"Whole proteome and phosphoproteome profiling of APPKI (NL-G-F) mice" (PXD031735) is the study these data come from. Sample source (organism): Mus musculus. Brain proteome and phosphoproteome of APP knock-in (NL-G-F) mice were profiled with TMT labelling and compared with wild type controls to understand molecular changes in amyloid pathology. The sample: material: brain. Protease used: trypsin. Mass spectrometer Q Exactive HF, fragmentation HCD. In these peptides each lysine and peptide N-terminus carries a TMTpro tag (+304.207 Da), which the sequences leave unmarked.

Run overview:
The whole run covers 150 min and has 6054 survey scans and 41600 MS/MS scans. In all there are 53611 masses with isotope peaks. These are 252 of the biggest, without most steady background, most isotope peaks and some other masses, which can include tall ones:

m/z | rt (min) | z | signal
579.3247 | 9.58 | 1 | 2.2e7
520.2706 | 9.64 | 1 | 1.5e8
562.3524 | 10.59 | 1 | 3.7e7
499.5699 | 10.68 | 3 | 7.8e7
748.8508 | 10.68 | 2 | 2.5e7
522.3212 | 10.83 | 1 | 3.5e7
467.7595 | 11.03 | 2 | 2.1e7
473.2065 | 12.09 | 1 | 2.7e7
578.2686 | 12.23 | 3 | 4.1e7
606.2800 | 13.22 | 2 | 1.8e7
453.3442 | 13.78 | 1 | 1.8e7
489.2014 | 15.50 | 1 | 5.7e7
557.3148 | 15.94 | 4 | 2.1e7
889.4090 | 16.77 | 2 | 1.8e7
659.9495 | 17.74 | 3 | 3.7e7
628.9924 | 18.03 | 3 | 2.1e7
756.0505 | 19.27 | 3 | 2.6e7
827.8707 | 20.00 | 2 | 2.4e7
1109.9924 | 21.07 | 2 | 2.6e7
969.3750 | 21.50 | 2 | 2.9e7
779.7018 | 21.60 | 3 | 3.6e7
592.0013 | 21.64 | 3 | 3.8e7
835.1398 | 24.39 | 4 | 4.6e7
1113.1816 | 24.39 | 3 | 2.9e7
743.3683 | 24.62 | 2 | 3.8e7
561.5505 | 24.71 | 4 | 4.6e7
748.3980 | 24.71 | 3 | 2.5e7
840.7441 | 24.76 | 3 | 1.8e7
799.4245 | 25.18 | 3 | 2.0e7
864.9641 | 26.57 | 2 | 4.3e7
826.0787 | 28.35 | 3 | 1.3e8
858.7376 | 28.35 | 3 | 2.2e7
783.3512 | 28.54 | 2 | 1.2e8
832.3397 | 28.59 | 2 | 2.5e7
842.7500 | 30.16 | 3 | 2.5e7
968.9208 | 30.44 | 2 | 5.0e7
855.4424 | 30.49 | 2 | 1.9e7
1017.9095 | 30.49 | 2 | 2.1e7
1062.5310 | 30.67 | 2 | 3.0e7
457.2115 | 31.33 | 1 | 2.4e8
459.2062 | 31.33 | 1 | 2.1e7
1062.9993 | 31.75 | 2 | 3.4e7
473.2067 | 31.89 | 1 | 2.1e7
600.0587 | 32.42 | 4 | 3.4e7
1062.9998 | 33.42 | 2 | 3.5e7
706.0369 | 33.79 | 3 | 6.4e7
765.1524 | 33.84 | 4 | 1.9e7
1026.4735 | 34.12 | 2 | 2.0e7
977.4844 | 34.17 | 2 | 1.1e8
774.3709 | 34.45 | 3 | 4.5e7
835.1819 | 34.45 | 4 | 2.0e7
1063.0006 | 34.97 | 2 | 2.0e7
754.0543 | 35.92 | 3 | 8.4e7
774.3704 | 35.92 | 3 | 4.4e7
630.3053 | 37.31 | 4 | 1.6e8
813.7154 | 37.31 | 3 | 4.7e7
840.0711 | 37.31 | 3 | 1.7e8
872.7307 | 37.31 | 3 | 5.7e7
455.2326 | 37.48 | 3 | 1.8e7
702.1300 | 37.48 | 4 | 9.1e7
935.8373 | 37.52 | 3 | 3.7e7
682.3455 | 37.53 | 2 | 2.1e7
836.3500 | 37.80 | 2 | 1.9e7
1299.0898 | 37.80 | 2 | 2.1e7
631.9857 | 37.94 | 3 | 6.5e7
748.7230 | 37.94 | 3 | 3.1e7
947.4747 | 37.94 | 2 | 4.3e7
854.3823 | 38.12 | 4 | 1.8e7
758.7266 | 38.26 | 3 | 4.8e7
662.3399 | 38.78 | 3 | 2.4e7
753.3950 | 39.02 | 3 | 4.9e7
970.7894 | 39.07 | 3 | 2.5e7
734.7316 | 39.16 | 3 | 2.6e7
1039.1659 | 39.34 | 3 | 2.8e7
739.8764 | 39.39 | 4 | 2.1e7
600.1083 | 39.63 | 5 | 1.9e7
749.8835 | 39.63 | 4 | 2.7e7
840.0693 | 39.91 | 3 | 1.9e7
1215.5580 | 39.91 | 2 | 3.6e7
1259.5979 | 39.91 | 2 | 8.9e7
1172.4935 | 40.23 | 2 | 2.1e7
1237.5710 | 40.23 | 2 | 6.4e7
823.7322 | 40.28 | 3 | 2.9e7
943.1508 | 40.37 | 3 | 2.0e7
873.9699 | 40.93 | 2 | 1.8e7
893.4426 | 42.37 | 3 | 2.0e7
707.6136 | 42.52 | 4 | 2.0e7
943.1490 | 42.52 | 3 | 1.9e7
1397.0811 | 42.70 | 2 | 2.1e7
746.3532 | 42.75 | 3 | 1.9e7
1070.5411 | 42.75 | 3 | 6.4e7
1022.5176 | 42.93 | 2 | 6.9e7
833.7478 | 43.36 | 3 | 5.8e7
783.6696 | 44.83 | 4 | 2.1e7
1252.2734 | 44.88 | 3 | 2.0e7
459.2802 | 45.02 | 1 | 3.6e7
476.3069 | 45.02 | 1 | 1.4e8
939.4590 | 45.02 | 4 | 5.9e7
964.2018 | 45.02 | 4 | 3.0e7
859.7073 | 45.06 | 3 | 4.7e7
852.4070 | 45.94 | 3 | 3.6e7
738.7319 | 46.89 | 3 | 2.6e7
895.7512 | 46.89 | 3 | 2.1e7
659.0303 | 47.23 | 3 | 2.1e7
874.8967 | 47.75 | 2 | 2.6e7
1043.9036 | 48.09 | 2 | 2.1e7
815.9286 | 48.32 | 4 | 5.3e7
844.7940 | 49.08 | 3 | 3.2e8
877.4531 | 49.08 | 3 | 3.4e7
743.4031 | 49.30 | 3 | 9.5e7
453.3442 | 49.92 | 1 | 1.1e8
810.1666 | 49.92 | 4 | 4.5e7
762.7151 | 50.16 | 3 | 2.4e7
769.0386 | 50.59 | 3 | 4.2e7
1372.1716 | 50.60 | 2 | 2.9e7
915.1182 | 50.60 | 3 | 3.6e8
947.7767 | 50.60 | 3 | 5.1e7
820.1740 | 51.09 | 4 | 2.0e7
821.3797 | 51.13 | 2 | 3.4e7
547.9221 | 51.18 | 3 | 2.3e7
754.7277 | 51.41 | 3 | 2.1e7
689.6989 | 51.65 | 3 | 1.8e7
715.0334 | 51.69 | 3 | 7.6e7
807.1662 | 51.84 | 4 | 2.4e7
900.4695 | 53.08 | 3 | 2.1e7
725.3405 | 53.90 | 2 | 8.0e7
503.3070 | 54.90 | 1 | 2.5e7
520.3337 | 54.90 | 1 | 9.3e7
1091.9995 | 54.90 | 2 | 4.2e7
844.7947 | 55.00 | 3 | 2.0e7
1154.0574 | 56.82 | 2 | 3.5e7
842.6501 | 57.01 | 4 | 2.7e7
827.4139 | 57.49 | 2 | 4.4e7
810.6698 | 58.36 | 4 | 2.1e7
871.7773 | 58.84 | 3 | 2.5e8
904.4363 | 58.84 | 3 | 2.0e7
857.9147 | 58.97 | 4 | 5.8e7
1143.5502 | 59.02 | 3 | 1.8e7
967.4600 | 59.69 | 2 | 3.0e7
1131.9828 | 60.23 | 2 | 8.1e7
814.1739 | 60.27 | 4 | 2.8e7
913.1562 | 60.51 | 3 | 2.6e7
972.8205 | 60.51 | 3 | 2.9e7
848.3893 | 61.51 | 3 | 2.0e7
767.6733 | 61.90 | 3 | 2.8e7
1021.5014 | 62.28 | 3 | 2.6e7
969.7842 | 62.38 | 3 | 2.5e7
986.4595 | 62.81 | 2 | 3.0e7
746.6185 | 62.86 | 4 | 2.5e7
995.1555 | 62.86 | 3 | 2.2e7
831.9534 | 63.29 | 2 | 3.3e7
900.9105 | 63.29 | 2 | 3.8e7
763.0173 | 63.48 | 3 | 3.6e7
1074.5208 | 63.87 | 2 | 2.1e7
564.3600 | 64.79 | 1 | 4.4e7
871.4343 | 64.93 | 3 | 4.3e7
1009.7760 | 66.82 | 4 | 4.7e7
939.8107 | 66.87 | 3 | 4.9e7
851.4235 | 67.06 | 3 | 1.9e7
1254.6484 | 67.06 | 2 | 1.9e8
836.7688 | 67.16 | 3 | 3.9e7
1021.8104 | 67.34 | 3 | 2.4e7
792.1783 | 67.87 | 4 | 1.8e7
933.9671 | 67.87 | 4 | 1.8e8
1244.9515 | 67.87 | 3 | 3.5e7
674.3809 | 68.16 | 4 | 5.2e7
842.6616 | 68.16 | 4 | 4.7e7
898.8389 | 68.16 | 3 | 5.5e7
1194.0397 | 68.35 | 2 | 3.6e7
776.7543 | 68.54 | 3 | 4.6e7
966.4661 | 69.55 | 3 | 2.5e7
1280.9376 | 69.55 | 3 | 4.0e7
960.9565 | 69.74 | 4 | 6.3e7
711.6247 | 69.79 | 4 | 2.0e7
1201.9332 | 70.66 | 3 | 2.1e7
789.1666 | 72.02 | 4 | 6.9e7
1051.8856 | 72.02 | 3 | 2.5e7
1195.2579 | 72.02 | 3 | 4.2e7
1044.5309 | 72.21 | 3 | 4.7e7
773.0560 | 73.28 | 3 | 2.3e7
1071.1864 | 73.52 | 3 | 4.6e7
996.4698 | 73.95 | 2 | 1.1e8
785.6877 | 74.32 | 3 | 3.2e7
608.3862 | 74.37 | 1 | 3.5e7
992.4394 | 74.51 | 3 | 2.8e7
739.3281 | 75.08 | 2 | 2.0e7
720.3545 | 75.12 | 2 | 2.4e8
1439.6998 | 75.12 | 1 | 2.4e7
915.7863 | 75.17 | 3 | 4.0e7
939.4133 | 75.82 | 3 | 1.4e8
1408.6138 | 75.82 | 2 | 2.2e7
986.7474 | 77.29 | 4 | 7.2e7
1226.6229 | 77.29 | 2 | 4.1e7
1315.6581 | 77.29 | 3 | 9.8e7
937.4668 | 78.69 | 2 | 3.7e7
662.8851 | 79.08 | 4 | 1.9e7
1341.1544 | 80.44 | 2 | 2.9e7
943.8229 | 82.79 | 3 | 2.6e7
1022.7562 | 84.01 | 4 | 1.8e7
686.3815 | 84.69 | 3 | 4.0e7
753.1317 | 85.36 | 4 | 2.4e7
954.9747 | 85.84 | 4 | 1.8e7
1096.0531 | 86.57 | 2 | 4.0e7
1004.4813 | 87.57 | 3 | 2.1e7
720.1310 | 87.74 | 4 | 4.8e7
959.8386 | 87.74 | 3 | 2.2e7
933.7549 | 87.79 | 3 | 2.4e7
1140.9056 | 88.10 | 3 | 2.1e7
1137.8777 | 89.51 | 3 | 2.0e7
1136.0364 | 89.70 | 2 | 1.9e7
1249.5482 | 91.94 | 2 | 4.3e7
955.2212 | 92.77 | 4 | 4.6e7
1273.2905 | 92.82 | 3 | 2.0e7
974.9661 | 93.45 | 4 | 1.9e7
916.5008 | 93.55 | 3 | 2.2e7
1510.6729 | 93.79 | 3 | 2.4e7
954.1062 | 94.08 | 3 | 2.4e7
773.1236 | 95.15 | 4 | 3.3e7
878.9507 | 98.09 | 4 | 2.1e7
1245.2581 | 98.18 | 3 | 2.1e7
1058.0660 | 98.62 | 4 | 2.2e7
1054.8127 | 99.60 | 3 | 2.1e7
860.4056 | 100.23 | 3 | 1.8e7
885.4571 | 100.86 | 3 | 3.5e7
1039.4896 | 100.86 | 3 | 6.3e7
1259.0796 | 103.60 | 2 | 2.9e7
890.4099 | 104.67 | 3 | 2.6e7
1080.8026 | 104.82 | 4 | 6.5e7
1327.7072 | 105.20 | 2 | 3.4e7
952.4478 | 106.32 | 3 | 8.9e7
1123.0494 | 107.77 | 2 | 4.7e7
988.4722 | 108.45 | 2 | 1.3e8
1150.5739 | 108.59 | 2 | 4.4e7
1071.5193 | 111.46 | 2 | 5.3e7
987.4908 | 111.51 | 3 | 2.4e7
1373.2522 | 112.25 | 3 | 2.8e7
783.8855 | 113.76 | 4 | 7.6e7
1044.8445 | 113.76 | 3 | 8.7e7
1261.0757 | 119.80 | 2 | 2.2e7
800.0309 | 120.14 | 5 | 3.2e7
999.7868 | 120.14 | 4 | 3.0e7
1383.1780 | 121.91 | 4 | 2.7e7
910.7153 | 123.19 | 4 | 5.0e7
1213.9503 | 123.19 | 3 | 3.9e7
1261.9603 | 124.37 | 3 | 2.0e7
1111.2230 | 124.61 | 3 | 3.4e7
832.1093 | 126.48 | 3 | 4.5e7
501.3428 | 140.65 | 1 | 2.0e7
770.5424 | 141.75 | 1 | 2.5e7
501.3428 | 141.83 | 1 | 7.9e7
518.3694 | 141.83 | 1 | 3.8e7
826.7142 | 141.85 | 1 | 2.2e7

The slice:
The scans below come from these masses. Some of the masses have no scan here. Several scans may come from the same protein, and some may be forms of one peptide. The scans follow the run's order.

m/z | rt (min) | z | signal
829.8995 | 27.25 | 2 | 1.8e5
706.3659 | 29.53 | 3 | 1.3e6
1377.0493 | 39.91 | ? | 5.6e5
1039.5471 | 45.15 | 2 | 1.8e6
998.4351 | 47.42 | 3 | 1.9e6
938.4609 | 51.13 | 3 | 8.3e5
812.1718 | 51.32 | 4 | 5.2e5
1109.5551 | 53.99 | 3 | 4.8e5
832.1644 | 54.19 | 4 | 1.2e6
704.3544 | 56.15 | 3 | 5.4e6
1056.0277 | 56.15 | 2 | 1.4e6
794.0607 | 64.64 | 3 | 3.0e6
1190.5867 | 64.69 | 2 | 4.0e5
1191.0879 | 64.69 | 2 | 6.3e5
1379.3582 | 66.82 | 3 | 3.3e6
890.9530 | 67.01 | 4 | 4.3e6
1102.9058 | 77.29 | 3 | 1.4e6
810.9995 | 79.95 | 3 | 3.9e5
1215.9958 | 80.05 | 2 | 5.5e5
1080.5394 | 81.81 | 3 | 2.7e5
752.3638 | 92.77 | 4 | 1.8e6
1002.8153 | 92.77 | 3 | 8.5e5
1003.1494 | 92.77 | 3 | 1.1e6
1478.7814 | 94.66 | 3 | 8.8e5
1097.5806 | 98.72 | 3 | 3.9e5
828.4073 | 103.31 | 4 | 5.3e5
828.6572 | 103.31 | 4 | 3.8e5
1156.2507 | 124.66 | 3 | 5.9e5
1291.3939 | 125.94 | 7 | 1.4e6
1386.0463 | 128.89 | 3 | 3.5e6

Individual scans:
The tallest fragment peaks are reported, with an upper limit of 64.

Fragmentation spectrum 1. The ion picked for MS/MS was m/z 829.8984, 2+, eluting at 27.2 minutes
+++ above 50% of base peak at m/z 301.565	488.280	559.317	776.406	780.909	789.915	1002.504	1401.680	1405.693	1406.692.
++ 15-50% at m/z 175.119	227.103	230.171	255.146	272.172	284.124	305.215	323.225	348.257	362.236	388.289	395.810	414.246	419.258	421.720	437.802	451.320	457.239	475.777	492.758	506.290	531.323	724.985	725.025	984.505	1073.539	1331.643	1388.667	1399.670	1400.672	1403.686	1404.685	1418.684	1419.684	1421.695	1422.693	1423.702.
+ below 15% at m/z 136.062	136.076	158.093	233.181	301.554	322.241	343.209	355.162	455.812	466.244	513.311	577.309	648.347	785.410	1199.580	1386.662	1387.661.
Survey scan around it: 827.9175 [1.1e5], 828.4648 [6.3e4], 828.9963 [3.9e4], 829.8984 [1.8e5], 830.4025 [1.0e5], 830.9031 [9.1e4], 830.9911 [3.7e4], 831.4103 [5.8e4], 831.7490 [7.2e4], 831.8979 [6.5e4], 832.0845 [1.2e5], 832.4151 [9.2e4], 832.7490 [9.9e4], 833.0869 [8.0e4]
Leading candidate: GGS(+79.97)APEGAAYAAPR (99%)
Fragment annotation: 136.076 imm Y; 158.093 y1-NH3; 175.119 y1; 255.146 y2-NH3; 272.172 y2; 284.124 internal-PEG; 305.215 intact tag; 343.209 y3; 355.162 internal-APEG; 362.236 b1; 414.246 y4; 419.258 b2; 488.280 b3-H3PO4; 559.317 b4-H3PO4; 577.309 y5; 648.347 y6; 776.406 y8; 780.909 precursor-H3PO4++; 785.410 b6-H3PO4; 984.505 b9-H3PO4; 1002.504 y10; 1073.539 y11; 1199.580 y13-H3PO4

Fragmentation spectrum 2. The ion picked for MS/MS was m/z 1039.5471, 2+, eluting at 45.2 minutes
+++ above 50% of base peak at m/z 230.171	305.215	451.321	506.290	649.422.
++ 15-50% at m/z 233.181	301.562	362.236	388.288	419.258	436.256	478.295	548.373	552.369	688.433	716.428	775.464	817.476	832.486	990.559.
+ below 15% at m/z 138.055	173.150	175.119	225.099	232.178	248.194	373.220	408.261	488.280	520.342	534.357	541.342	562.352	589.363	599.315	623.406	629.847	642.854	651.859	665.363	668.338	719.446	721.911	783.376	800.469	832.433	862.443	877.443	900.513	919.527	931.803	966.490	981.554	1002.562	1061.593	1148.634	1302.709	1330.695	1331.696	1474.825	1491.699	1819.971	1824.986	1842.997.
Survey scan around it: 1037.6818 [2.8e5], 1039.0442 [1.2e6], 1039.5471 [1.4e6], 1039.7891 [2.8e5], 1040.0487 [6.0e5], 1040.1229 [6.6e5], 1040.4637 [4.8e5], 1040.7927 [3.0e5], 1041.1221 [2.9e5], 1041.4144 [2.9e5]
Leading candidate: GGSPLTTTQGGS(+79.97)PTK via the M+1 peak (99%)
Fragment annotation: 305.215 intact tag; 362.236 b1; 419.258 b2; 451.321 y1; 478.295 a3; 488.280 b3-H2O; 506.290 b3; 534.357 y2-H2O; 552.369 y2; 649.422 y3; 688.433 a5; 716.428 b5; 775.464 y5-H3PO4; 817.476 b6; 832.486 y6-H3PO4; 900.513 b7-H2O; 1061.593 y8-H3PO4; 1330.695 b12-H3PO4; 1331.696 b12-H3PO4 isotope

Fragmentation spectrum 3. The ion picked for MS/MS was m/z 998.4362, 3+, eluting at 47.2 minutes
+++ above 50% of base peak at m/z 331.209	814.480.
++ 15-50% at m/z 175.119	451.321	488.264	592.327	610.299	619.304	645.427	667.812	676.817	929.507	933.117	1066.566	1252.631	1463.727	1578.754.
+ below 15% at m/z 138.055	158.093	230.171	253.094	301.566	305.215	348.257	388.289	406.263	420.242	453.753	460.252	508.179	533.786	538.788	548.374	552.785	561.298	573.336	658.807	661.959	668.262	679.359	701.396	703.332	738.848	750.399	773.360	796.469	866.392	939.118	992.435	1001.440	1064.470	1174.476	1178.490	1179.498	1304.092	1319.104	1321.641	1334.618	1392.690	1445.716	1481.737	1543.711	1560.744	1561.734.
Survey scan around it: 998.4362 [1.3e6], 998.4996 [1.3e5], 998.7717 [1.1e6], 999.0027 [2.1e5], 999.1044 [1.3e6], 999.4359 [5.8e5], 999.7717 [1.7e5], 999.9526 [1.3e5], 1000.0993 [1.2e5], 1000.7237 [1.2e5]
Leading candidate: TGESARS(+79.97)EDDAAS(+79.97)GEHDIQIEGVR (99%)
Fragment annotation: 158.093 y1-NH3; 175.119 y1; 253.094 internal-HD; 305.215 intact tag; 331.209 y3; 406.263 b1; 453.753 b6++; 460.252 y4; 488.264 b7-H3PO4++; 533.786 y9++; 552.785 b8-H3PO4++; 573.336 y5; 592.327 b3; 610.299 b9-H3PO4++; 667.812 b10-H3PO4++; 679.359 b4; 701.396 y6; 703.332 b11-H3PO4++; 738.848 b12-H3PO4++; 750.399 b5; 796.469 y7-H2O; 814.480 y7; 929.507 y8; 992.435 precursor-H2O+++; 1066.566 y9; 1252.631 y11; 1321.641 y12-H3PO4; 1334.618 b10-H3PO4; 1392.690 y13-H3PO4; 1463.727 y14-H3PO4; 1578.754 y15-H3PO4

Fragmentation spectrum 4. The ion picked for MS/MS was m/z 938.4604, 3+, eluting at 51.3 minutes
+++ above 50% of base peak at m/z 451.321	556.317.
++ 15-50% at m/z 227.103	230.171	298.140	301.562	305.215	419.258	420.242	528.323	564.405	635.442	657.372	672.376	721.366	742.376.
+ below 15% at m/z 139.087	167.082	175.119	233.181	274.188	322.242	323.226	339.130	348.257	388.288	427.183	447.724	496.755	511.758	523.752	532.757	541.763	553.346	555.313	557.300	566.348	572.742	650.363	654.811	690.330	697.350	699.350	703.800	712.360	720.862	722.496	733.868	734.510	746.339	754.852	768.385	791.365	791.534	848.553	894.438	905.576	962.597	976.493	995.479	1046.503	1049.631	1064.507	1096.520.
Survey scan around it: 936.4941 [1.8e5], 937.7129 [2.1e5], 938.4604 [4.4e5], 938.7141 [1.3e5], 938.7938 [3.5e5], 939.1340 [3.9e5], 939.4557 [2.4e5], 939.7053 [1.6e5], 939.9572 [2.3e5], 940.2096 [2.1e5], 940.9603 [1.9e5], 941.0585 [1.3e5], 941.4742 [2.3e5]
Leading candidate: NHPGS(+79.97)DTSPEAEASSGGGGVALK (85%); else NHPGSDTS(+79.97)PEAEASSGGGGVALK (10%)
Fragment annotation (top candidate): 227.103 internal-PE; 298.140 internal-PEA; 305.215 intact tag; 419.258 b1; 427.183 internal-PEAE; 447.724 b6-H3PO4++; 451.321 y1; 528.323 a2; 541.763 b8-H3PO4++; 556.317 b2; 564.405 y2; 635.442 y3; 654.811 b10-H3PO4++; 690.330 b11-H3PO4++; 703.800 b10++; 734.510 y4; 754.852 b12-H3PO4++; 791.534 y5; 848.553 y6; 894.438 b6-H3PO4; 905.576 y7; 962.597 y8; 1049.631 y9

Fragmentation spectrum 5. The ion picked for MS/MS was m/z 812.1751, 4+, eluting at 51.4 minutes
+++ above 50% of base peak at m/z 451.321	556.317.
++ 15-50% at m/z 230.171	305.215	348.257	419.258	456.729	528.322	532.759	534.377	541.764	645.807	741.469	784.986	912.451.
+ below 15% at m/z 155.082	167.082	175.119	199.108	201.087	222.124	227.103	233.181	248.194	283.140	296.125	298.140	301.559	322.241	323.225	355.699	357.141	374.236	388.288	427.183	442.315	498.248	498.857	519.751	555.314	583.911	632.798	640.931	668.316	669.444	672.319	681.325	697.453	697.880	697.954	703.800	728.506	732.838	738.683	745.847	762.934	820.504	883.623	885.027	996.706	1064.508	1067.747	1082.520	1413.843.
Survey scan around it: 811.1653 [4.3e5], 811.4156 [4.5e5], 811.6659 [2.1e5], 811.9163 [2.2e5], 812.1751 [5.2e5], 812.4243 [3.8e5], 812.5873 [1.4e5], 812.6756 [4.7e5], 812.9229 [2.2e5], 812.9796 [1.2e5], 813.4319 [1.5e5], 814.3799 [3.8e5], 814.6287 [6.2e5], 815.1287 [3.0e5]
Leading candidate: NHPGSDTS(+79.97)PEAEASSGGGGVALKK (50%); else NHPGSDT(+79.97)SPEAEASSGGGGVALKK (50%)
Fragment annotation (top candidate): 155.082 internal-PG; 199.108 internal-PE-CO; 201.087 internal-EA; 227.103 internal-PE; 298.140 internal-PEA; 305.215 intact tag; 355.699 b4++; 357.141 internal-PGSD; 419.258 b1; 427.183 internal-PEAE; 442.315 y2++; 451.321 y1; 456.729 b6++; 498.248 b7-H2O++; 498.857 y3++; 528.322 a2; 534.377 y4++; 541.764 b8-H3PO4++; 556.317 b2; 583.911 y5++; 640.931 y7++; 669.444 y8++; 697.954 y9++; 703.800 b10++; 741.469 y10++; 784.986 y11++; 820.504 y12++; 883.623 y2; 885.027 y13++; 912.451 b6; 996.706 y3; 1067.747 y4; 1082.520 b8-H3PO4

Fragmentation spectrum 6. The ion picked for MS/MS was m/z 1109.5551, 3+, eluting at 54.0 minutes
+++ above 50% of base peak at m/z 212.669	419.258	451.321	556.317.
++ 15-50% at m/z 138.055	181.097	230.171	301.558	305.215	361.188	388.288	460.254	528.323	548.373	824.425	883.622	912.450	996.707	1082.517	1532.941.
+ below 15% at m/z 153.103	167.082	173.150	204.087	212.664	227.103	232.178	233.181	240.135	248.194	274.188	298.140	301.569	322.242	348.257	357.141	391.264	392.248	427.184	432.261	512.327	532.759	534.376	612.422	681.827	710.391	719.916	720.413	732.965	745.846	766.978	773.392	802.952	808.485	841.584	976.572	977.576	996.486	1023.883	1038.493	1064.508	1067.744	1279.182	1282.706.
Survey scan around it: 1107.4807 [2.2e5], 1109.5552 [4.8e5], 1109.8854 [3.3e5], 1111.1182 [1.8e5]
Leading candidate: NHPGSDTS(+79.97)PEAEASS(+79.97)GGGGVALKK via the M+1 peak (35%); else NHPGSDTS(+79.97)PEAEAS(+79.97)SGGGGVALKK via the M+1 peak (35%); else NHPGSDT(+79.97)SPEAEASS(+79.97)GGGGVALKK via the M+1 peak (5%); else NHPGSDT(+79.97)SPEAEAS(+79.97)SGGGGVALKK via the M+1 peak (5%)
Fragment annotation (top candidate): 298.140 internal-PEA; 305.215 intact tag; 357.141 internal-PGSD; 391.264 a1; 419.258 b1; 427.184 internal-PEAE; 451.321 y1; 528.323 a2; 534.376 y4++; 556.317 b2; 612.422 y6++; 710.391 b4; 883.622 y2; 912.450 b6; 996.707 y3; 1067.744 y4; 1082.517 b8-H3PO4

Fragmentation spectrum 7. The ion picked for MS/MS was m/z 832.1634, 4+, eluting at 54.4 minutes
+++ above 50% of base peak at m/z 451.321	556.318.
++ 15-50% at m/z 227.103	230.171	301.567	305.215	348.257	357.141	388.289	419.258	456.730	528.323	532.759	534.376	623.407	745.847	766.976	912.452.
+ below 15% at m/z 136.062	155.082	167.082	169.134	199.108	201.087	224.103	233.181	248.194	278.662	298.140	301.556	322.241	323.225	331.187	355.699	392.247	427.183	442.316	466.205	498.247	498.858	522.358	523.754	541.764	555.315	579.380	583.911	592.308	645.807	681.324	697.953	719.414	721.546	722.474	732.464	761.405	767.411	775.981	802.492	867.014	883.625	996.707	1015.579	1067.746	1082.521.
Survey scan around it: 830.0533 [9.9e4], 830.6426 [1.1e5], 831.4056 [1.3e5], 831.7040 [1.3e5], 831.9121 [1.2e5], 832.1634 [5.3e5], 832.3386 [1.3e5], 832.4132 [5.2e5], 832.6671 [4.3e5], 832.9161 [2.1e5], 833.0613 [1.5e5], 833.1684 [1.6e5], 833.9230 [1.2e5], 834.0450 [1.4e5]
Compared with scan 4, the neutral mass is about 512.27 Da heavier. Shared peaks include that scan's b1, b2 and y1.
Leading candidate: NHPGSDTS(+79.97)PEAEASS(+79.97)GGGGVALKK (50%); else NHPGSDT(+79.97)SPEAEASS(+79.97)GGGGVALKK (35%); else NHPGSDTS(+79.97)PEAEAS(+79.97)SGGGGVALKK (5%)
Fragment annotation (top candidate): 155.082 internal-PG; 199.108 internal-PE-CO; 201.087 internal-EA; 227.103 internal-PE; 278.662 b2++; 298.140 internal-PEA; 305.215 intact tag; 355.699 b4++; 357.141 internal-PGSD; 419.258 b1; 427.183 internal-PEAE; 442.316 y2++; 451.321 y1; 456.730 b6++; 498.247 b7-H2O++; 498.858 y3++; 528.323 a2; 534.376 y4++; 541.764 b8-H3PO4++; 556.318 b2; 583.911 y5++; 697.953 y9++; 732.464 y10-H3PO4++; 775.981 y11-H3PO4++; 883.625 y2; 912.452 b6; 996.707 y3; 1067.746 y4; 1082.521 b8-H3PO4

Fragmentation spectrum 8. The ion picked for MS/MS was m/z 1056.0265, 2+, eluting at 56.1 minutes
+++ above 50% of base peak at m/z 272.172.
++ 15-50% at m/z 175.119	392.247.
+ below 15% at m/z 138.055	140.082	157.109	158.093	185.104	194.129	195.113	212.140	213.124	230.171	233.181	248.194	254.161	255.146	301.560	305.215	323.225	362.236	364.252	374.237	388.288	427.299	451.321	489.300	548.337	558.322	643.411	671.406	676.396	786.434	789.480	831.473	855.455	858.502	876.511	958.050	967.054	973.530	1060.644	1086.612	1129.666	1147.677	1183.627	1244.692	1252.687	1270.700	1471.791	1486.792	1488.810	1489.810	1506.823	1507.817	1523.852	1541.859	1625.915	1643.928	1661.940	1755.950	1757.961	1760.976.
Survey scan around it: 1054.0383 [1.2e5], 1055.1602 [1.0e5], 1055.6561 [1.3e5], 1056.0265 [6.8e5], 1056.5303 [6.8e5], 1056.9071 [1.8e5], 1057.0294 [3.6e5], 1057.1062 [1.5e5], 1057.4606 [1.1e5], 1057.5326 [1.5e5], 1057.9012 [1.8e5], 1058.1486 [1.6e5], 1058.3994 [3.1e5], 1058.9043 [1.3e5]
Leading candidate: SPS(+79.97)IDS(+79.97)IQKDPR (85%); else S(+79.97)PSIDS(+79.97)IQKDPR (15%)
Fragment annotation (top candidate): 157.109 y1-H2O; 158.093 y1-NH3; 175.119 y1; 254.161 y2-H2O; 255.146 y2-NH3; 272.172 y2; 305.215 intact tag; 364.252 a1; 392.247 b1; 489.300 b2; 548.337 internal-KD; 558.322 b3-H3PO4; 671.406 b4-H3PO4; 676.396 internal-QKD; 786.434 b5-H3PO4; 789.480 internal-IQKD; 1060.644 y6; 1129.666 y7-H3PO4; 1244.692 y8-H3PO4

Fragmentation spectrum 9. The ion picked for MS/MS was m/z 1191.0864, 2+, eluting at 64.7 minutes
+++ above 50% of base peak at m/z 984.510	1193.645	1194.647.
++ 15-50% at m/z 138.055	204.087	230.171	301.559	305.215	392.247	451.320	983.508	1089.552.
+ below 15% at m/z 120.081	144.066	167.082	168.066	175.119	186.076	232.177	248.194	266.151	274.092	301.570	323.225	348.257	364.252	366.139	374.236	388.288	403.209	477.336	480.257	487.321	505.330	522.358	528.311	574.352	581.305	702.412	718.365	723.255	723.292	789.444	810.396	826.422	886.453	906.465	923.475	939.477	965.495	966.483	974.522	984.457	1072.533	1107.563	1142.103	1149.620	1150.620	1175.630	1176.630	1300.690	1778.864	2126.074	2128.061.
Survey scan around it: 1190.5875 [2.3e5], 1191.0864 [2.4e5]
Leading candidate: SLS(+79.97)QSQGDPLPPAHTGTFR via the M+1 peak (85%); else SLSQS(+79.97)QGDPLPPAHTGTFR via the M+1 peak (10%)
Fragment annotation (top candidate): 120.081 imm F; 175.119 y1; 266.151 internal-PPA; 305.215 intact tag; 364.252 a1; 392.247 b1; 403.209 internal-PPAH; 477.336 a2; 480.257 y4; 487.321 b2-H2O; 505.330 b2; 574.352 b3-H3PO4; 581.305 y5; 702.412 b4-H3PO4; 718.365 y6; 789.444 b5-H3PO4; 886.453 y8; 965.495 y9-H2O; 966.483 y9-NH3; 974.522 b7-H3PO4; 983.508 y9; 984.510 y9 isotope; 1089.552 b8-H3PO4; 1175.630 y11-H2O; 1176.630 y11-H2O isotope; 1193.645 y11; 1194.647 y11 isotope

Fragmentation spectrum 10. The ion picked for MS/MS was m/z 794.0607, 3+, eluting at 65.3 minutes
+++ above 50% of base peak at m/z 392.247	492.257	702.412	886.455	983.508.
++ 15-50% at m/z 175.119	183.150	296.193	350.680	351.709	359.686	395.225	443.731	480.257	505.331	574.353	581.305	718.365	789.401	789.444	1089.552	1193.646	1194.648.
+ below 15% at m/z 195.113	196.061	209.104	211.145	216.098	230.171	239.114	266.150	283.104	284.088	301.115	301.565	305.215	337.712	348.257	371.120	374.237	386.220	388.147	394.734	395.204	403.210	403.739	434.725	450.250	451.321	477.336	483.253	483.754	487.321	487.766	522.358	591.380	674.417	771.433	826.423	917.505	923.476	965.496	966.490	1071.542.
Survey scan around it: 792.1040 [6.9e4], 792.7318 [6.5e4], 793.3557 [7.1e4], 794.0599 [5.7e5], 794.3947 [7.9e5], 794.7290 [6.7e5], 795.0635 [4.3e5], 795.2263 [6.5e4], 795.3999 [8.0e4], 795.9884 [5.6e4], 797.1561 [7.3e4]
Leading candidate: SLS(+79.97)QSQGDPLPPAHTGTFR (90%); else SLSQS(+79.97)QGDPLPPAHTGTFR (5%)
Fragment annotation (top candidate): 175.119 y1; 183.150 internal-PL-CO; 195.113 internal-PP; 209.104 internal-AH; 211.145 internal-PL; 216.098 internal-QS; 239.114 internal-HT; 266.150 internal-PPA; 301.115 internal-QGD; 305.215 intact tag; 350.680 y6-H2O++; 359.686 y6++; 388.147 internal-SQGD; 392.247 b1; 395.204 y7++; 403.210 internal-PPAH; 434.725 y8-H2O++; 443.731 y8++; 477.336 a2; 480.257 y4; 483.253 y9-H2O++; 483.754 y9-H2O++ isotope; 487.321 b2-H2O; 492.257 y9++; 505.331 b2; 574.353 b3-H3PO4; 581.305 y5; 702.412 b4-H3PO4; 718.365 y6; 789.401 y7; 789.444 b5-H3PO4; 886.455 y8; 917.505 b6-H3PO4; 965.496 y9-H2O; 966.490 y9-NH3; 983.508 y9; 1089.552 b8-H3PO4; 1193.646 y11; 1194.648 y11 isotope

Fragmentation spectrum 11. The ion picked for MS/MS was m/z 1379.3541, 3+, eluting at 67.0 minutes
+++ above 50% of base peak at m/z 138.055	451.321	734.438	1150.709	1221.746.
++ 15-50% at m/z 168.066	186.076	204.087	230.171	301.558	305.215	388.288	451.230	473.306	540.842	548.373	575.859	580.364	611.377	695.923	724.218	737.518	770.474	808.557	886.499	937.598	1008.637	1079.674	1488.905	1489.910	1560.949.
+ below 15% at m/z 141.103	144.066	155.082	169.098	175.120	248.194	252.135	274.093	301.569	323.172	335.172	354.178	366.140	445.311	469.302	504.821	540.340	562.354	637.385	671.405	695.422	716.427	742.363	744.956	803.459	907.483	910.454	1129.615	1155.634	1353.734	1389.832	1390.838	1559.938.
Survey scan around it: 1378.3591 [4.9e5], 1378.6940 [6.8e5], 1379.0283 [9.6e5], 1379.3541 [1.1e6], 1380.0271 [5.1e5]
Leading candidate: not identified

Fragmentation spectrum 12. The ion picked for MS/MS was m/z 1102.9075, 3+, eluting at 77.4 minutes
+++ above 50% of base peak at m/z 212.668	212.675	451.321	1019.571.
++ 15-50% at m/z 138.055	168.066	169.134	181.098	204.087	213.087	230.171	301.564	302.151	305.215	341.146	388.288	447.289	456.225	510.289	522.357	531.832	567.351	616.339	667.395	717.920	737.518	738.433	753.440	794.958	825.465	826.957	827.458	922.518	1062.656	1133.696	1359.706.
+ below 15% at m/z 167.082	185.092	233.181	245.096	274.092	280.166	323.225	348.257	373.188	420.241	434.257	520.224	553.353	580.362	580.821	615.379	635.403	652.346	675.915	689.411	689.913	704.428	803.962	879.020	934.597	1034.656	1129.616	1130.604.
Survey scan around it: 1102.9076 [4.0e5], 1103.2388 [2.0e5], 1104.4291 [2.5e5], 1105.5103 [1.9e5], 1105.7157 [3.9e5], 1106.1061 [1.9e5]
Leading candidate: KQS(+79.97)GAAPFGAM(+15.99)PVPDQPPSASEK via the M+1 peak (99%)
Fragment annotation: 167.082 internal-PS-H2O; 185.092 internal-PS; 213.087 internal-PD; 245.096 internal-M(+15.99)P; 302.151 internal-PFG; 305.215 intact tag; 341.146 internal-PDQ; 373.188 internal-APFG; 451.321 y1; 510.289 y7++; 520.224 internal-PFGAM(+15.99); 531.832 b5-H3PO4++; 567.351 b6-H3PO4++; 580.362 y2; 580.821 b5++; 616.339 b6++; 667.395 y3; 689.411 b8-H3PO4++; 689.913 b8-H3PO4++ isotope; 717.920 b9-H3PO4++; 737.518 b1; 738.433 y4; 753.440 b10-H3PO4++; 825.465 y5; 826.957 b11-H3PO4++; 827.458 b11-H3PO4++ isotope; 922.518 y6; 934.597 b3-H3PO4; 1019.571 y7; 1062.656 b5-H3PO4; 1129.616 y8-H2O; 1130.604 y8-NH3; 1133.696 b6-H3PO4; 1359.706 y10

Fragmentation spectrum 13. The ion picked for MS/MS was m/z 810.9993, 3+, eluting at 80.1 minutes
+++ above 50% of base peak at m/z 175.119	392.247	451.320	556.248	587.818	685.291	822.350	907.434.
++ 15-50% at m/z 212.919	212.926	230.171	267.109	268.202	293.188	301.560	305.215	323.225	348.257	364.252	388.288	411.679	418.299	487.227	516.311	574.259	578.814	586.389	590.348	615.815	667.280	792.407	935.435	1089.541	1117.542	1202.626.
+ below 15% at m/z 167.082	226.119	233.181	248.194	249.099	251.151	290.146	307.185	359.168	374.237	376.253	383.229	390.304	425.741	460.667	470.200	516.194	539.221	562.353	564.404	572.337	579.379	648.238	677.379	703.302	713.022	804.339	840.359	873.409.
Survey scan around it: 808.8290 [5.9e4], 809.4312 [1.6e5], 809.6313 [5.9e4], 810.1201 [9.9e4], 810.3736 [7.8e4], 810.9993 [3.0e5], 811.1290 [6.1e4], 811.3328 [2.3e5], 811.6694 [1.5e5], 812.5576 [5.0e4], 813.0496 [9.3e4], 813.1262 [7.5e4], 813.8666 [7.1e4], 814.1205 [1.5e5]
Leading candidate: SPTSDDIS(+79.97)LLHES(+79.97)QS(+79.97)DR (90%)
Fragment annotation: 175.119 y1; 290.146 y2; 305.215 intact tag; 359.168 y3-H3PO4; 364.252 a1; 392.247 b1; 460.667 y7-H3PO4++; 487.227 y4-H3PO4; 516.194 internal-PTSDD; 562.353 a3; 572.337 b3-H2O; 590.348 b3; 648.238 y15+++; 677.379 b4; 792.407 b5; 907.434 b6; 1089.541 b8-H3PO4; 1202.626 b9-H3PO4

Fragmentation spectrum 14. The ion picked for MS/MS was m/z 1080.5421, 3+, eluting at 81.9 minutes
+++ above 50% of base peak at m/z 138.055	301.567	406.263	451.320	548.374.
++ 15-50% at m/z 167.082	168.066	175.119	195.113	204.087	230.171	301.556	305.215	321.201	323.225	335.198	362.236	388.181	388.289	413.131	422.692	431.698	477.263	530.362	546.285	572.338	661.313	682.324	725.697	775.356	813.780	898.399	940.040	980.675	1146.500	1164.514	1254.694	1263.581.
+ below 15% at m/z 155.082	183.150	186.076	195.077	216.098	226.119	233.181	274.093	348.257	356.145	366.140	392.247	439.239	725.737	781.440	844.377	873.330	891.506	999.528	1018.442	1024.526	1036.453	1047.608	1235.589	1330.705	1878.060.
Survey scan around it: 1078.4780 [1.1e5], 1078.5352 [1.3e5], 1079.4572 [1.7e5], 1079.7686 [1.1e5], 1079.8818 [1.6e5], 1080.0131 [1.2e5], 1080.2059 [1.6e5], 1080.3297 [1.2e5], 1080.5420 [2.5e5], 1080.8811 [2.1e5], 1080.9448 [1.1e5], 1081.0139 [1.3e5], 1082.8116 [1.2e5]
Leading candidate: GDS(+79.97)DNSSSQVPPMLQDTDKPK via the M+1 peak (50%); else GDS(+79.97)DNSSSQVPPMLQ(+0.98)DTDKPK (45%)
Fragment annotation (top candidate): 305.215 intact tag; 362.236 b1; 439.239 internal-PPML; 451.320 y1; 477.263 b2; 530.362 y2-H2O; 546.285 b3-H3PO4; 548.374 y2; 661.313 b4-H3PO4; 682.324 internal-PPMLQD; 775.356 b5-H3PO4; 873.330 b5; 980.675 y3; 1036.453 b8-H3PO4; 1164.514 b9-H3PO4; 1263.581 b10-H3PO4; 1878.060 y11

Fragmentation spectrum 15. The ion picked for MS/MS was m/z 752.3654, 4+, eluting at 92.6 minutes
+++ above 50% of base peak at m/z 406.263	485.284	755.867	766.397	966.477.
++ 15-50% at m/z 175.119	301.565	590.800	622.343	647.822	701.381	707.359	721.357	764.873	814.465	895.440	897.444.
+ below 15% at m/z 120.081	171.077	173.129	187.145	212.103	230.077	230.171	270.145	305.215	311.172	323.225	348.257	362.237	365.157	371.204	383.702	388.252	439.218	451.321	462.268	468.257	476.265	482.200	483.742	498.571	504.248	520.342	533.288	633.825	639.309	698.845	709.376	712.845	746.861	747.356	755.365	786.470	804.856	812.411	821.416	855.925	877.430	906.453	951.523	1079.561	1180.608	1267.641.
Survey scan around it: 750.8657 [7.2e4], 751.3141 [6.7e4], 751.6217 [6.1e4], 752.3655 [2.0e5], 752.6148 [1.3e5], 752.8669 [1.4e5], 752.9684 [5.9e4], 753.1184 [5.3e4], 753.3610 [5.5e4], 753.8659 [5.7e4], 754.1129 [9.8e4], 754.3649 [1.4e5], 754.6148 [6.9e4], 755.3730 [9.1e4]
Leading candidate: TPS(+79.97)ELHNDNFSLSTIAEGSHPNVR (90%); else T(+79.97)PSELHNDNFSLSTIAEGSHPNVR (10%)
Fragment annotation (top candidate): 120.081 imm F; 175.119 y1; 212.103 internal-PN; 230.077 internal-ND; 305.215 intact tag; 311.172 internal-PNV; 371.204 y3-NH3; 383.702 y7++; 406.263 b1; 439.218 y8-H2O++; 468.257 y4-NH3; 476.265 b6-H3PO4++; 483.742 y9++; 485.284 y4; 533.288 b7-H3PO4++; 622.343 y5; 647.822 b9-H3PO4++; 701.381 b4-H3PO4; 709.376 y6; 721.357 b10-H3PO4++; 764.873 b11-H3PO4++; 766.397 y7; 804.856 b11-H2O++; 814.465 b5-H3PO4; 821.416 b12-H3PO4++; 855.925 y16-H2O++; 877.430 y8-H2O; 895.440 y8; 951.523 b6-H3PO4; 966.477 y9; 1079.561 y10; 1180.608 y11; 1267.641 y12

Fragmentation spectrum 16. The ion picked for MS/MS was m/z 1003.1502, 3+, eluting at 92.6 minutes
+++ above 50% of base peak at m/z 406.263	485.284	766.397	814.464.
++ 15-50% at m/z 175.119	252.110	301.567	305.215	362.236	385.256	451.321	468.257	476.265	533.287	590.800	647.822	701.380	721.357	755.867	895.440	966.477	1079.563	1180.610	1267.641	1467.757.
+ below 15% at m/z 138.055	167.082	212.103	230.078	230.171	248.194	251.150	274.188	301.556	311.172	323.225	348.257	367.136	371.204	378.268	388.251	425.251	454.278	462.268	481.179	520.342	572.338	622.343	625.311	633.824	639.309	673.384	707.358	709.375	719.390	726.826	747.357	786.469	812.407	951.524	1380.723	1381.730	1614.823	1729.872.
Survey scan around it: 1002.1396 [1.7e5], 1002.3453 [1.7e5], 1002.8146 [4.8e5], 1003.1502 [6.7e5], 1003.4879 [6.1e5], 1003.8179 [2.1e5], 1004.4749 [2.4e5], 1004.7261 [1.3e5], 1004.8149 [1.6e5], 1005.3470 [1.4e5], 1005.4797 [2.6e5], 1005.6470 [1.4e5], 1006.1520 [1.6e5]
Leading candidate: TPS(+79.97)ELHNDNFSLSTIAEGSHPNVR via the M+1 peak (85%); else T(+79.97)PSELHNDNFSLSTIAEGSHPNVR via the M+1 peak (15%)
Fragment annotation (top candidate): 175.119 y1; 212.103 internal-PN; 230.078 internal-ND; 251.150 internal-LH; 252.110 internal-HN; 274.188 y2; 305.215 intact tag; 311.172 internal-PNV; 367.136 internal-HND; 371.204 y3-NH3; 378.268 a1; 406.263 b1; 468.257 y4-NH3; 476.265 b6-H3PO4++; 481.179 internal-HNDN; 485.284 y4; 533.287 b7-H3PO4++; 572.338 b3-H3PO4; 622.343 y5; 647.822 b9-H3PO4++; 701.380 b4-H3PO4; 709.375 y6; 721.357 b10-H3PO4++; 766.397 y7; 814.464 b5-H3PO4; 895.440 y8; 951.524 b6-H3PO4; 966.477 y9; 1079.563 y10; 1180.610 y11; 1267.641 y12; 1380.723 y13; 1381.730 y13 isotope; 1467.757 y14; 1614.823 y15

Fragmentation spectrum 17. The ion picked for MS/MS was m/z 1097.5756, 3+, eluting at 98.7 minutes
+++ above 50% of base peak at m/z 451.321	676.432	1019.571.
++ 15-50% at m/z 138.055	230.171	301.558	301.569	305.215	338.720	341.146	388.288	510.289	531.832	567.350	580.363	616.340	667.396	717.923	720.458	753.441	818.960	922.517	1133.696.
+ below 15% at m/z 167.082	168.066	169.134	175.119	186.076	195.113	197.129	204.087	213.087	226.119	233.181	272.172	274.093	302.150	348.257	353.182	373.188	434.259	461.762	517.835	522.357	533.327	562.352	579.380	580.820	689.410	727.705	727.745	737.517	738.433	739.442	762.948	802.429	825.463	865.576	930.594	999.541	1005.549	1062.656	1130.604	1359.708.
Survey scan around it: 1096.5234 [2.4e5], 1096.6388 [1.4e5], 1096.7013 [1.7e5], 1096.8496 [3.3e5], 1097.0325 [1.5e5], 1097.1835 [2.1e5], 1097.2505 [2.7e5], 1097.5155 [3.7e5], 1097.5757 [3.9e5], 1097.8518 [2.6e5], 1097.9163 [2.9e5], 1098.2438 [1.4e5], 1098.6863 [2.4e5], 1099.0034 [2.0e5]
Leading candidate: KQS(+79.97)GAAPFGAMPVPDQPPSASEK via the M+1 peak (99%)
Fragment annotation: 169.134 internal-PV-CO; 195.113 internal-PP; 197.129 internal-PV; 213.087 internal-PD; 226.119 internal-QP; 302.150 internal-PFG; 305.215 intact tag; 341.146 internal-PDQ; 353.182 internal-PPSA; 373.188 internal-APFG; 451.321 y1; 461.762 y6++; 510.289 y7++; 531.832 b5-H3PO4++; 562.352 y2-H2O; 567.350 b6-H3PO4++; 580.363 y2; 580.820 b5++; 616.340 b6++; 667.396 y3; 689.410 b8-H3PO4++; 717.923 b9-H3PO4++; 737.517 b1; 738.433 y4; 739.442 y4 isotope; 753.441 b10-H3PO4++; 802.429 b10++; 818.960 b11-H3PO4++; 825.463 y5; 865.576 b2; 922.517 y6; 1019.571 y7; 1062.656 b5-H3PO4; 1130.604 y8-NH3; 1133.696 b6-H3PO4; 1359.708 y10

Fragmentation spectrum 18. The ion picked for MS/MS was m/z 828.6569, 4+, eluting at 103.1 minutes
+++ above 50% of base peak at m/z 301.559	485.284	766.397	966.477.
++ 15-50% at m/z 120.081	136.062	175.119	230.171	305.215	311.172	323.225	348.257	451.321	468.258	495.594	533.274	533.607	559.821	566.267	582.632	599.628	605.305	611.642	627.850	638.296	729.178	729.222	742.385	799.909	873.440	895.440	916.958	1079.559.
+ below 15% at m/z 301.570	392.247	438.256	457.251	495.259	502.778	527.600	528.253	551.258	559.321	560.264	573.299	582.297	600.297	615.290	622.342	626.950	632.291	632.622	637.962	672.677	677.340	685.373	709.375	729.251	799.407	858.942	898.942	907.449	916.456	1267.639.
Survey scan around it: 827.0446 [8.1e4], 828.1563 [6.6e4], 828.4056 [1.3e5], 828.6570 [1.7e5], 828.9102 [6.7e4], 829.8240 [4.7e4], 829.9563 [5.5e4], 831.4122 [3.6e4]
Leading candidate: FRT(+79.97)PSELHNDNFSLSTIAEGSHPNVR via the M+2 peak (70%); else FRTPS(+79.97)ELHNDNFSLSTIAEGSHPNVR via the M+2 peak (25%)
Fragment annotation (top candidate): 120.081 imm F; 175.119 y1; 305.215 intact tag; 311.172 internal-PNV; 438.256 b5-H3PO4++; 468.258 y4-NH3; 485.284 y4; 502.778 b6-H3PO4++; 559.321 b7-H3PO4++; 559.821 b7-H3PO4++ isotope; 582.297 y11-NH3++; 622.342 y5; 627.850 b8-H3PO4++; 709.375 y6; 742.385 b10-H3PO4++; 766.397 y7; 799.407 b11-H3PO4++; 799.909 b11-H3PO4++ isotope; 895.440 y8; 916.456 b13-H3PO4++; 916.958 b13-H3PO4++ isotope; 966.477 y9; 1079.559 y10; 1267.639 y12

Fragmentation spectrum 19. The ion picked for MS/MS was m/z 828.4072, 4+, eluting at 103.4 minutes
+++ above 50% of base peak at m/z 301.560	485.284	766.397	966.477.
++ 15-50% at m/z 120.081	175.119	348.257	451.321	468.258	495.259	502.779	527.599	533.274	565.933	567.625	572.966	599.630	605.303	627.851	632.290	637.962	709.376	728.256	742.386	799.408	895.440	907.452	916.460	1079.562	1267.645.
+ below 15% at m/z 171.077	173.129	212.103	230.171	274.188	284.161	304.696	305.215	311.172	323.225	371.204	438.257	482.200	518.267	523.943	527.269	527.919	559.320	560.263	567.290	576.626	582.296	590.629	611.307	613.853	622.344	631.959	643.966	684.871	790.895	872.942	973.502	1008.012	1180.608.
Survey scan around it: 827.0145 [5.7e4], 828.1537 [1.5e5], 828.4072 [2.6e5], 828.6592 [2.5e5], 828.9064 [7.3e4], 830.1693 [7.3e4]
Leading candidate: FRT(+79.97)PSELHNDNFSLSTIAEGSHPNVR via the M+1 peak (60%); else FRTPS(+79.97)ELHNDNFSLSTIAEGSHPNVR via the M+1 peak (40%)
Fragment annotation (top candidate): 120.081 imm F; 175.119 y1; 212.103 internal-PN; 274.188 y2; 304.696 b2++; 305.215 intact tag; 311.172 internal-PNV; 371.204 y3-NH3; 438.257 b5-H3PO4++; 468.258 y4-NH3; 485.284 y4; 502.779 b6-H3PO4++; 527.919 b10+++; 559.320 b7-H3PO4++; 565.933 b11+++; 582.296 y11-NH3++; 622.344 y5; 627.851 b8-H3PO4++; 643.966 b13+++; 684.871 b9-H3PO4++; 709.376 y6; 742.386 b10-H3PO4++; 766.397 y7; 799.408 b11-H3PO4++; 872.942 b12-H3PO4++; 895.440 y8; 916.460 b13-H3PO4++; 966.477 y9; 1079.562 y10; 1180.608 y11; 1267.645 y12

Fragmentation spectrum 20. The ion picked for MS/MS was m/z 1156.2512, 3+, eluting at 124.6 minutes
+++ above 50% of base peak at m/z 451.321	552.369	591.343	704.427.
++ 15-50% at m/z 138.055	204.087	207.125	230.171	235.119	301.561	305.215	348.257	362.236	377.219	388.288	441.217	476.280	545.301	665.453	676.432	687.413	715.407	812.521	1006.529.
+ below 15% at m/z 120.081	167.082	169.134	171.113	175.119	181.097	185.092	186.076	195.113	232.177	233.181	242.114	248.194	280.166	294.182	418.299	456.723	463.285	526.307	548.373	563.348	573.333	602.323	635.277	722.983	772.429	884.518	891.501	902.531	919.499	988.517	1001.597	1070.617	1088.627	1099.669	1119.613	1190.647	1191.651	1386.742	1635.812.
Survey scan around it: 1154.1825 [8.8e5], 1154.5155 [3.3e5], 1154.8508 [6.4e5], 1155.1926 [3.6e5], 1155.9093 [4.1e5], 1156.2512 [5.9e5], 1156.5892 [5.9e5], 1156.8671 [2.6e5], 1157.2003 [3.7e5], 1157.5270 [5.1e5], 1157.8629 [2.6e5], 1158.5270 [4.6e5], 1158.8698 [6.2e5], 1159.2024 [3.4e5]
Leading candidate: GNS(+79.97)GLGFSIAGGTDNPHIGDDSSIFITK via the M+1 peak (99%)
Fragment annotation: 120.081 imm F; 305.215 intact tag; 362.236 b1; 451.321 y1; 476.280 b2; 545.301 b3-H3PO4; 552.369 y2; 602.323 b4-H3PO4; 635.277 internal-PHIGDD; 665.453 y3; 715.407 b5-H3PO4; 772.429 b6-H3PO4; 812.521 y4; 919.499 b7-H3PO4; 1006.529 b8-H3PO4; 1099.669 y7; 1119.613 b9-H3PO4; 1190.647 b10-H3PO4; 1191.651 b10-H3PO4 isotope; 1386.742 y10

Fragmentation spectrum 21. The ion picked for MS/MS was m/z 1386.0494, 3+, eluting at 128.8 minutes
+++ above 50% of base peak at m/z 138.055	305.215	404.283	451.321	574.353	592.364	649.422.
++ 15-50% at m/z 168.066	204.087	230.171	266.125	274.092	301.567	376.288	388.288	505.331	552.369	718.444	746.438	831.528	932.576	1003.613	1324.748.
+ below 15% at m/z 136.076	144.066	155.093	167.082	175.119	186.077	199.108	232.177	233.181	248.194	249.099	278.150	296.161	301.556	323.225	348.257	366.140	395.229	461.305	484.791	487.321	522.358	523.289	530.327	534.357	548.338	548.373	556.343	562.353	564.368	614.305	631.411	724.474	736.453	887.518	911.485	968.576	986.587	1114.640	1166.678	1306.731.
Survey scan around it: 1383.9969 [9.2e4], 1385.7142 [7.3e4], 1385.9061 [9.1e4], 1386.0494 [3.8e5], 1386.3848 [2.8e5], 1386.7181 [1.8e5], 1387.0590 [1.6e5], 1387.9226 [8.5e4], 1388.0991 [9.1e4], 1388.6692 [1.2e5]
Leading candidate: VTSPPTVQS(+79.97)TISSSPIHQLSSTIGTYATLS(+79.97)PTK via the M+1 peak (20%); else VTSPPTVQSTISSS(+79.97)PIHQLSSTIGTYATLS(+79.97)PTK via the M+1 peak (20%); else VTSPPTVQST(+79.97)ISSSPIHQLSSTIGTYATLS(+79.97)PTK via the M+1 peak (10%); else VTSPPTVQSTISSSPIHQLS(+79.97)STIGTYATLS(+79.97)PTK via the M+1 peak (10%)
Fragment annotation (top candidate): 136.076 imm Y; 199.108 internal-PT; 266.125 internal-HQ; 278.150 internal-PPT-H2O; 296.161 internal-PPT; 305.215 intact tag; 376.288 a1; 395.229 internal-PPTV; 404.283 b1; 451.321 y1; 487.321 b2-H2O; 505.331 b2; 523.289 internal-PPTVQ; 534.357 y2-H2O; 552.369 y2; 564.368 a3; 574.353 b3-H2O; 592.364 b3; 631.411 y3-H2O; 649.422 y3; 718.444 y4-H3PO4; 831.528 y5-H3PO4; 887.518 b6; 932.576 y6-H3PO4; 968.576 b7-H2O; 986.587 b7; 1003.613 y7-H3PO4; 1114.640 b8; 1166.678 y8-H3PO4; 1324.748 y10-H3PO4

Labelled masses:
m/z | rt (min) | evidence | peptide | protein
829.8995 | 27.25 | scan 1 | GGS(+79.97)APEGAAYAAPR | Ctnnd2
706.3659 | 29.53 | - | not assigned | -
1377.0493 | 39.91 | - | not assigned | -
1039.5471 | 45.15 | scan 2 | GGSPLTTTQGGS(+79.97)PTK via the M+1 peak | Ctnnd2
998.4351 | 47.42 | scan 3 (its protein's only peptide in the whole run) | TGESARS(+79.97)EDDAAS(+79.97)GEHDIQIEGVR | Svop (rests on one peptide)
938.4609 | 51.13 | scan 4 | NHPGS(+79.97)DTSPEAEASSGGGGVALK (site uncertain) | Slc7a8
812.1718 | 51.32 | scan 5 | NHPGSDTS(+79.97)PEAEASSGGGGVALKK (site uncertain) | Slc7a8
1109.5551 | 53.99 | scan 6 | NHPGSDTS(+79.97)PEAEASS(+79.97)GGGGVALKK via the M+1 peak (only a guess) | Slc7a8, if the peptide is right
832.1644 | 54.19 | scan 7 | NHPGSDTS(+79.97)PEAEASS(+79.97)GGGGVALKK (site uncertain) | Slc7a8
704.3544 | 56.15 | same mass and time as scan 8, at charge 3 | SPS(+79.97)IDS(+79.97)IQKDPR (site uncertain) | Ctnnd2 (or a close relative)
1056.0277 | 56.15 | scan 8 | SPS(+79.97)IDS(+79.97)IQKDPR (site uncertain) | Ctnnd2 (or a close relative)
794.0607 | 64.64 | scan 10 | SLS(+79.97)QSQGDPLPPAHTGTFR (site uncertain) | Ctnnd2
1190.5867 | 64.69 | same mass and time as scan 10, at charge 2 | SLS(+79.97)QSQGDPLPPAHTGTFR (site uncertain) | Ctnnd2
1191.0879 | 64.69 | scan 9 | SLS(+79.97)QSQGDPLPPAHTGTFR via the M+1 peak (site uncertain) | Ctnnd2
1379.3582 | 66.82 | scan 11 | not assigned | -
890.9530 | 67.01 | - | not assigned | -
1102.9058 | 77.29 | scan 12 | KQS(+79.97)GAAPFGAM(+15.99)PVPDQPPSASEK via the M+1 peak | Ctnnd2
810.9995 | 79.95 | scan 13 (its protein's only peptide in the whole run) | SPTSDDIS(+79.97)LLHES(+79.97)QS(+79.97)DR | Rnf11 (rests on one peptide)
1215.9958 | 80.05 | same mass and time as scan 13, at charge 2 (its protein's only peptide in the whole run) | SPTSDDIS(+79.97)LLHES(+79.97)QS(+79.97)DR | Rnf11 (rests on one peptide)
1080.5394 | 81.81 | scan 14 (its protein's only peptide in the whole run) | GDS(+79.97)DNSSSQVPPMLQDTDKPK via the M+1 peak (uncertain) | Mtdh (rests on one peptide)
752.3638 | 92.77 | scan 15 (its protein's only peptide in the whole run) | TPS(+79.97)ELHNDNFSLSTIAEGSHPNVR (site uncertain) | Cspg5 (rests on one peptide)
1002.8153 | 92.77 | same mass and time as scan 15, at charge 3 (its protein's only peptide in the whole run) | TPS(+79.97)ELHNDNFSLSTIAEGSHPNVR (site uncertain) | Cspg5 (rests on one peptide)
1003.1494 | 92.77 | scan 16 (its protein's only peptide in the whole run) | TPS(+79.97)ELHNDNFSLSTIAEGSHPNVR via the M+1 peak (site uncertain) | Cspg5 (rests on one peptide)
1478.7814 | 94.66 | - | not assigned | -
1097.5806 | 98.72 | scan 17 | KQS(+79.97)GAAPFGAMPVPDQPPSASEK via the M+1 peak | Ctnnd2
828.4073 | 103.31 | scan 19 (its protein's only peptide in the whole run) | FRT(+79.97)PSELHNDNFSLSTIAEGSHPNVR via the M+1 peak (site uncertain) | Cspg5 (rests on one peptide)
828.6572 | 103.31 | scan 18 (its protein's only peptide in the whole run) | FRT(+79.97)PSELHNDNFSLSTIAEGSHPNVR via the M+2 peak (site uncertain) | Cspg5 (rests on one peptide)
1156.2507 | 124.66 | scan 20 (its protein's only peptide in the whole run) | GNS(+79.97)GLGFSIAGGTDNPHIGDDSSIFITK via the M+1 peak | Dlg1 (rests on one peptide)
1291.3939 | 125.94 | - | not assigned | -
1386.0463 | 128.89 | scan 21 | VTSPPTVQS(+79.97)TISSSPIHQLSSTIGTYATLS(+79.97)PTK via the M+1 peak (only a guess) | Ctnnd2, if the peptide is right

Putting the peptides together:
- Scans 1, 2, 8, 9, 10, 12 and 17: 5 peptides of Catenin delta-2 (Ctnnd2, O35927). These scans cover residues 5-27, 262-276, 280-293, 433-451 and 529-540 of its 1247 residues. 1 of the peptides could also come from a close relative. Scan 21 may belong here too.
- Scans 4, 5 and 7: 2 peptides of Large neutral amino acids transporter small subunit 2 (Slc7a8, Q9QXW9). These scans cover residues 14-37 of its 531 residues. Scan 6 may belong here too.
- Scans 15, 16, 18 and 19: 2 peptides of Chondroitin sulfate proteoglycan 5 (Cspg5, Q71M36). These scans cover residues 463-488 of its 566 residues.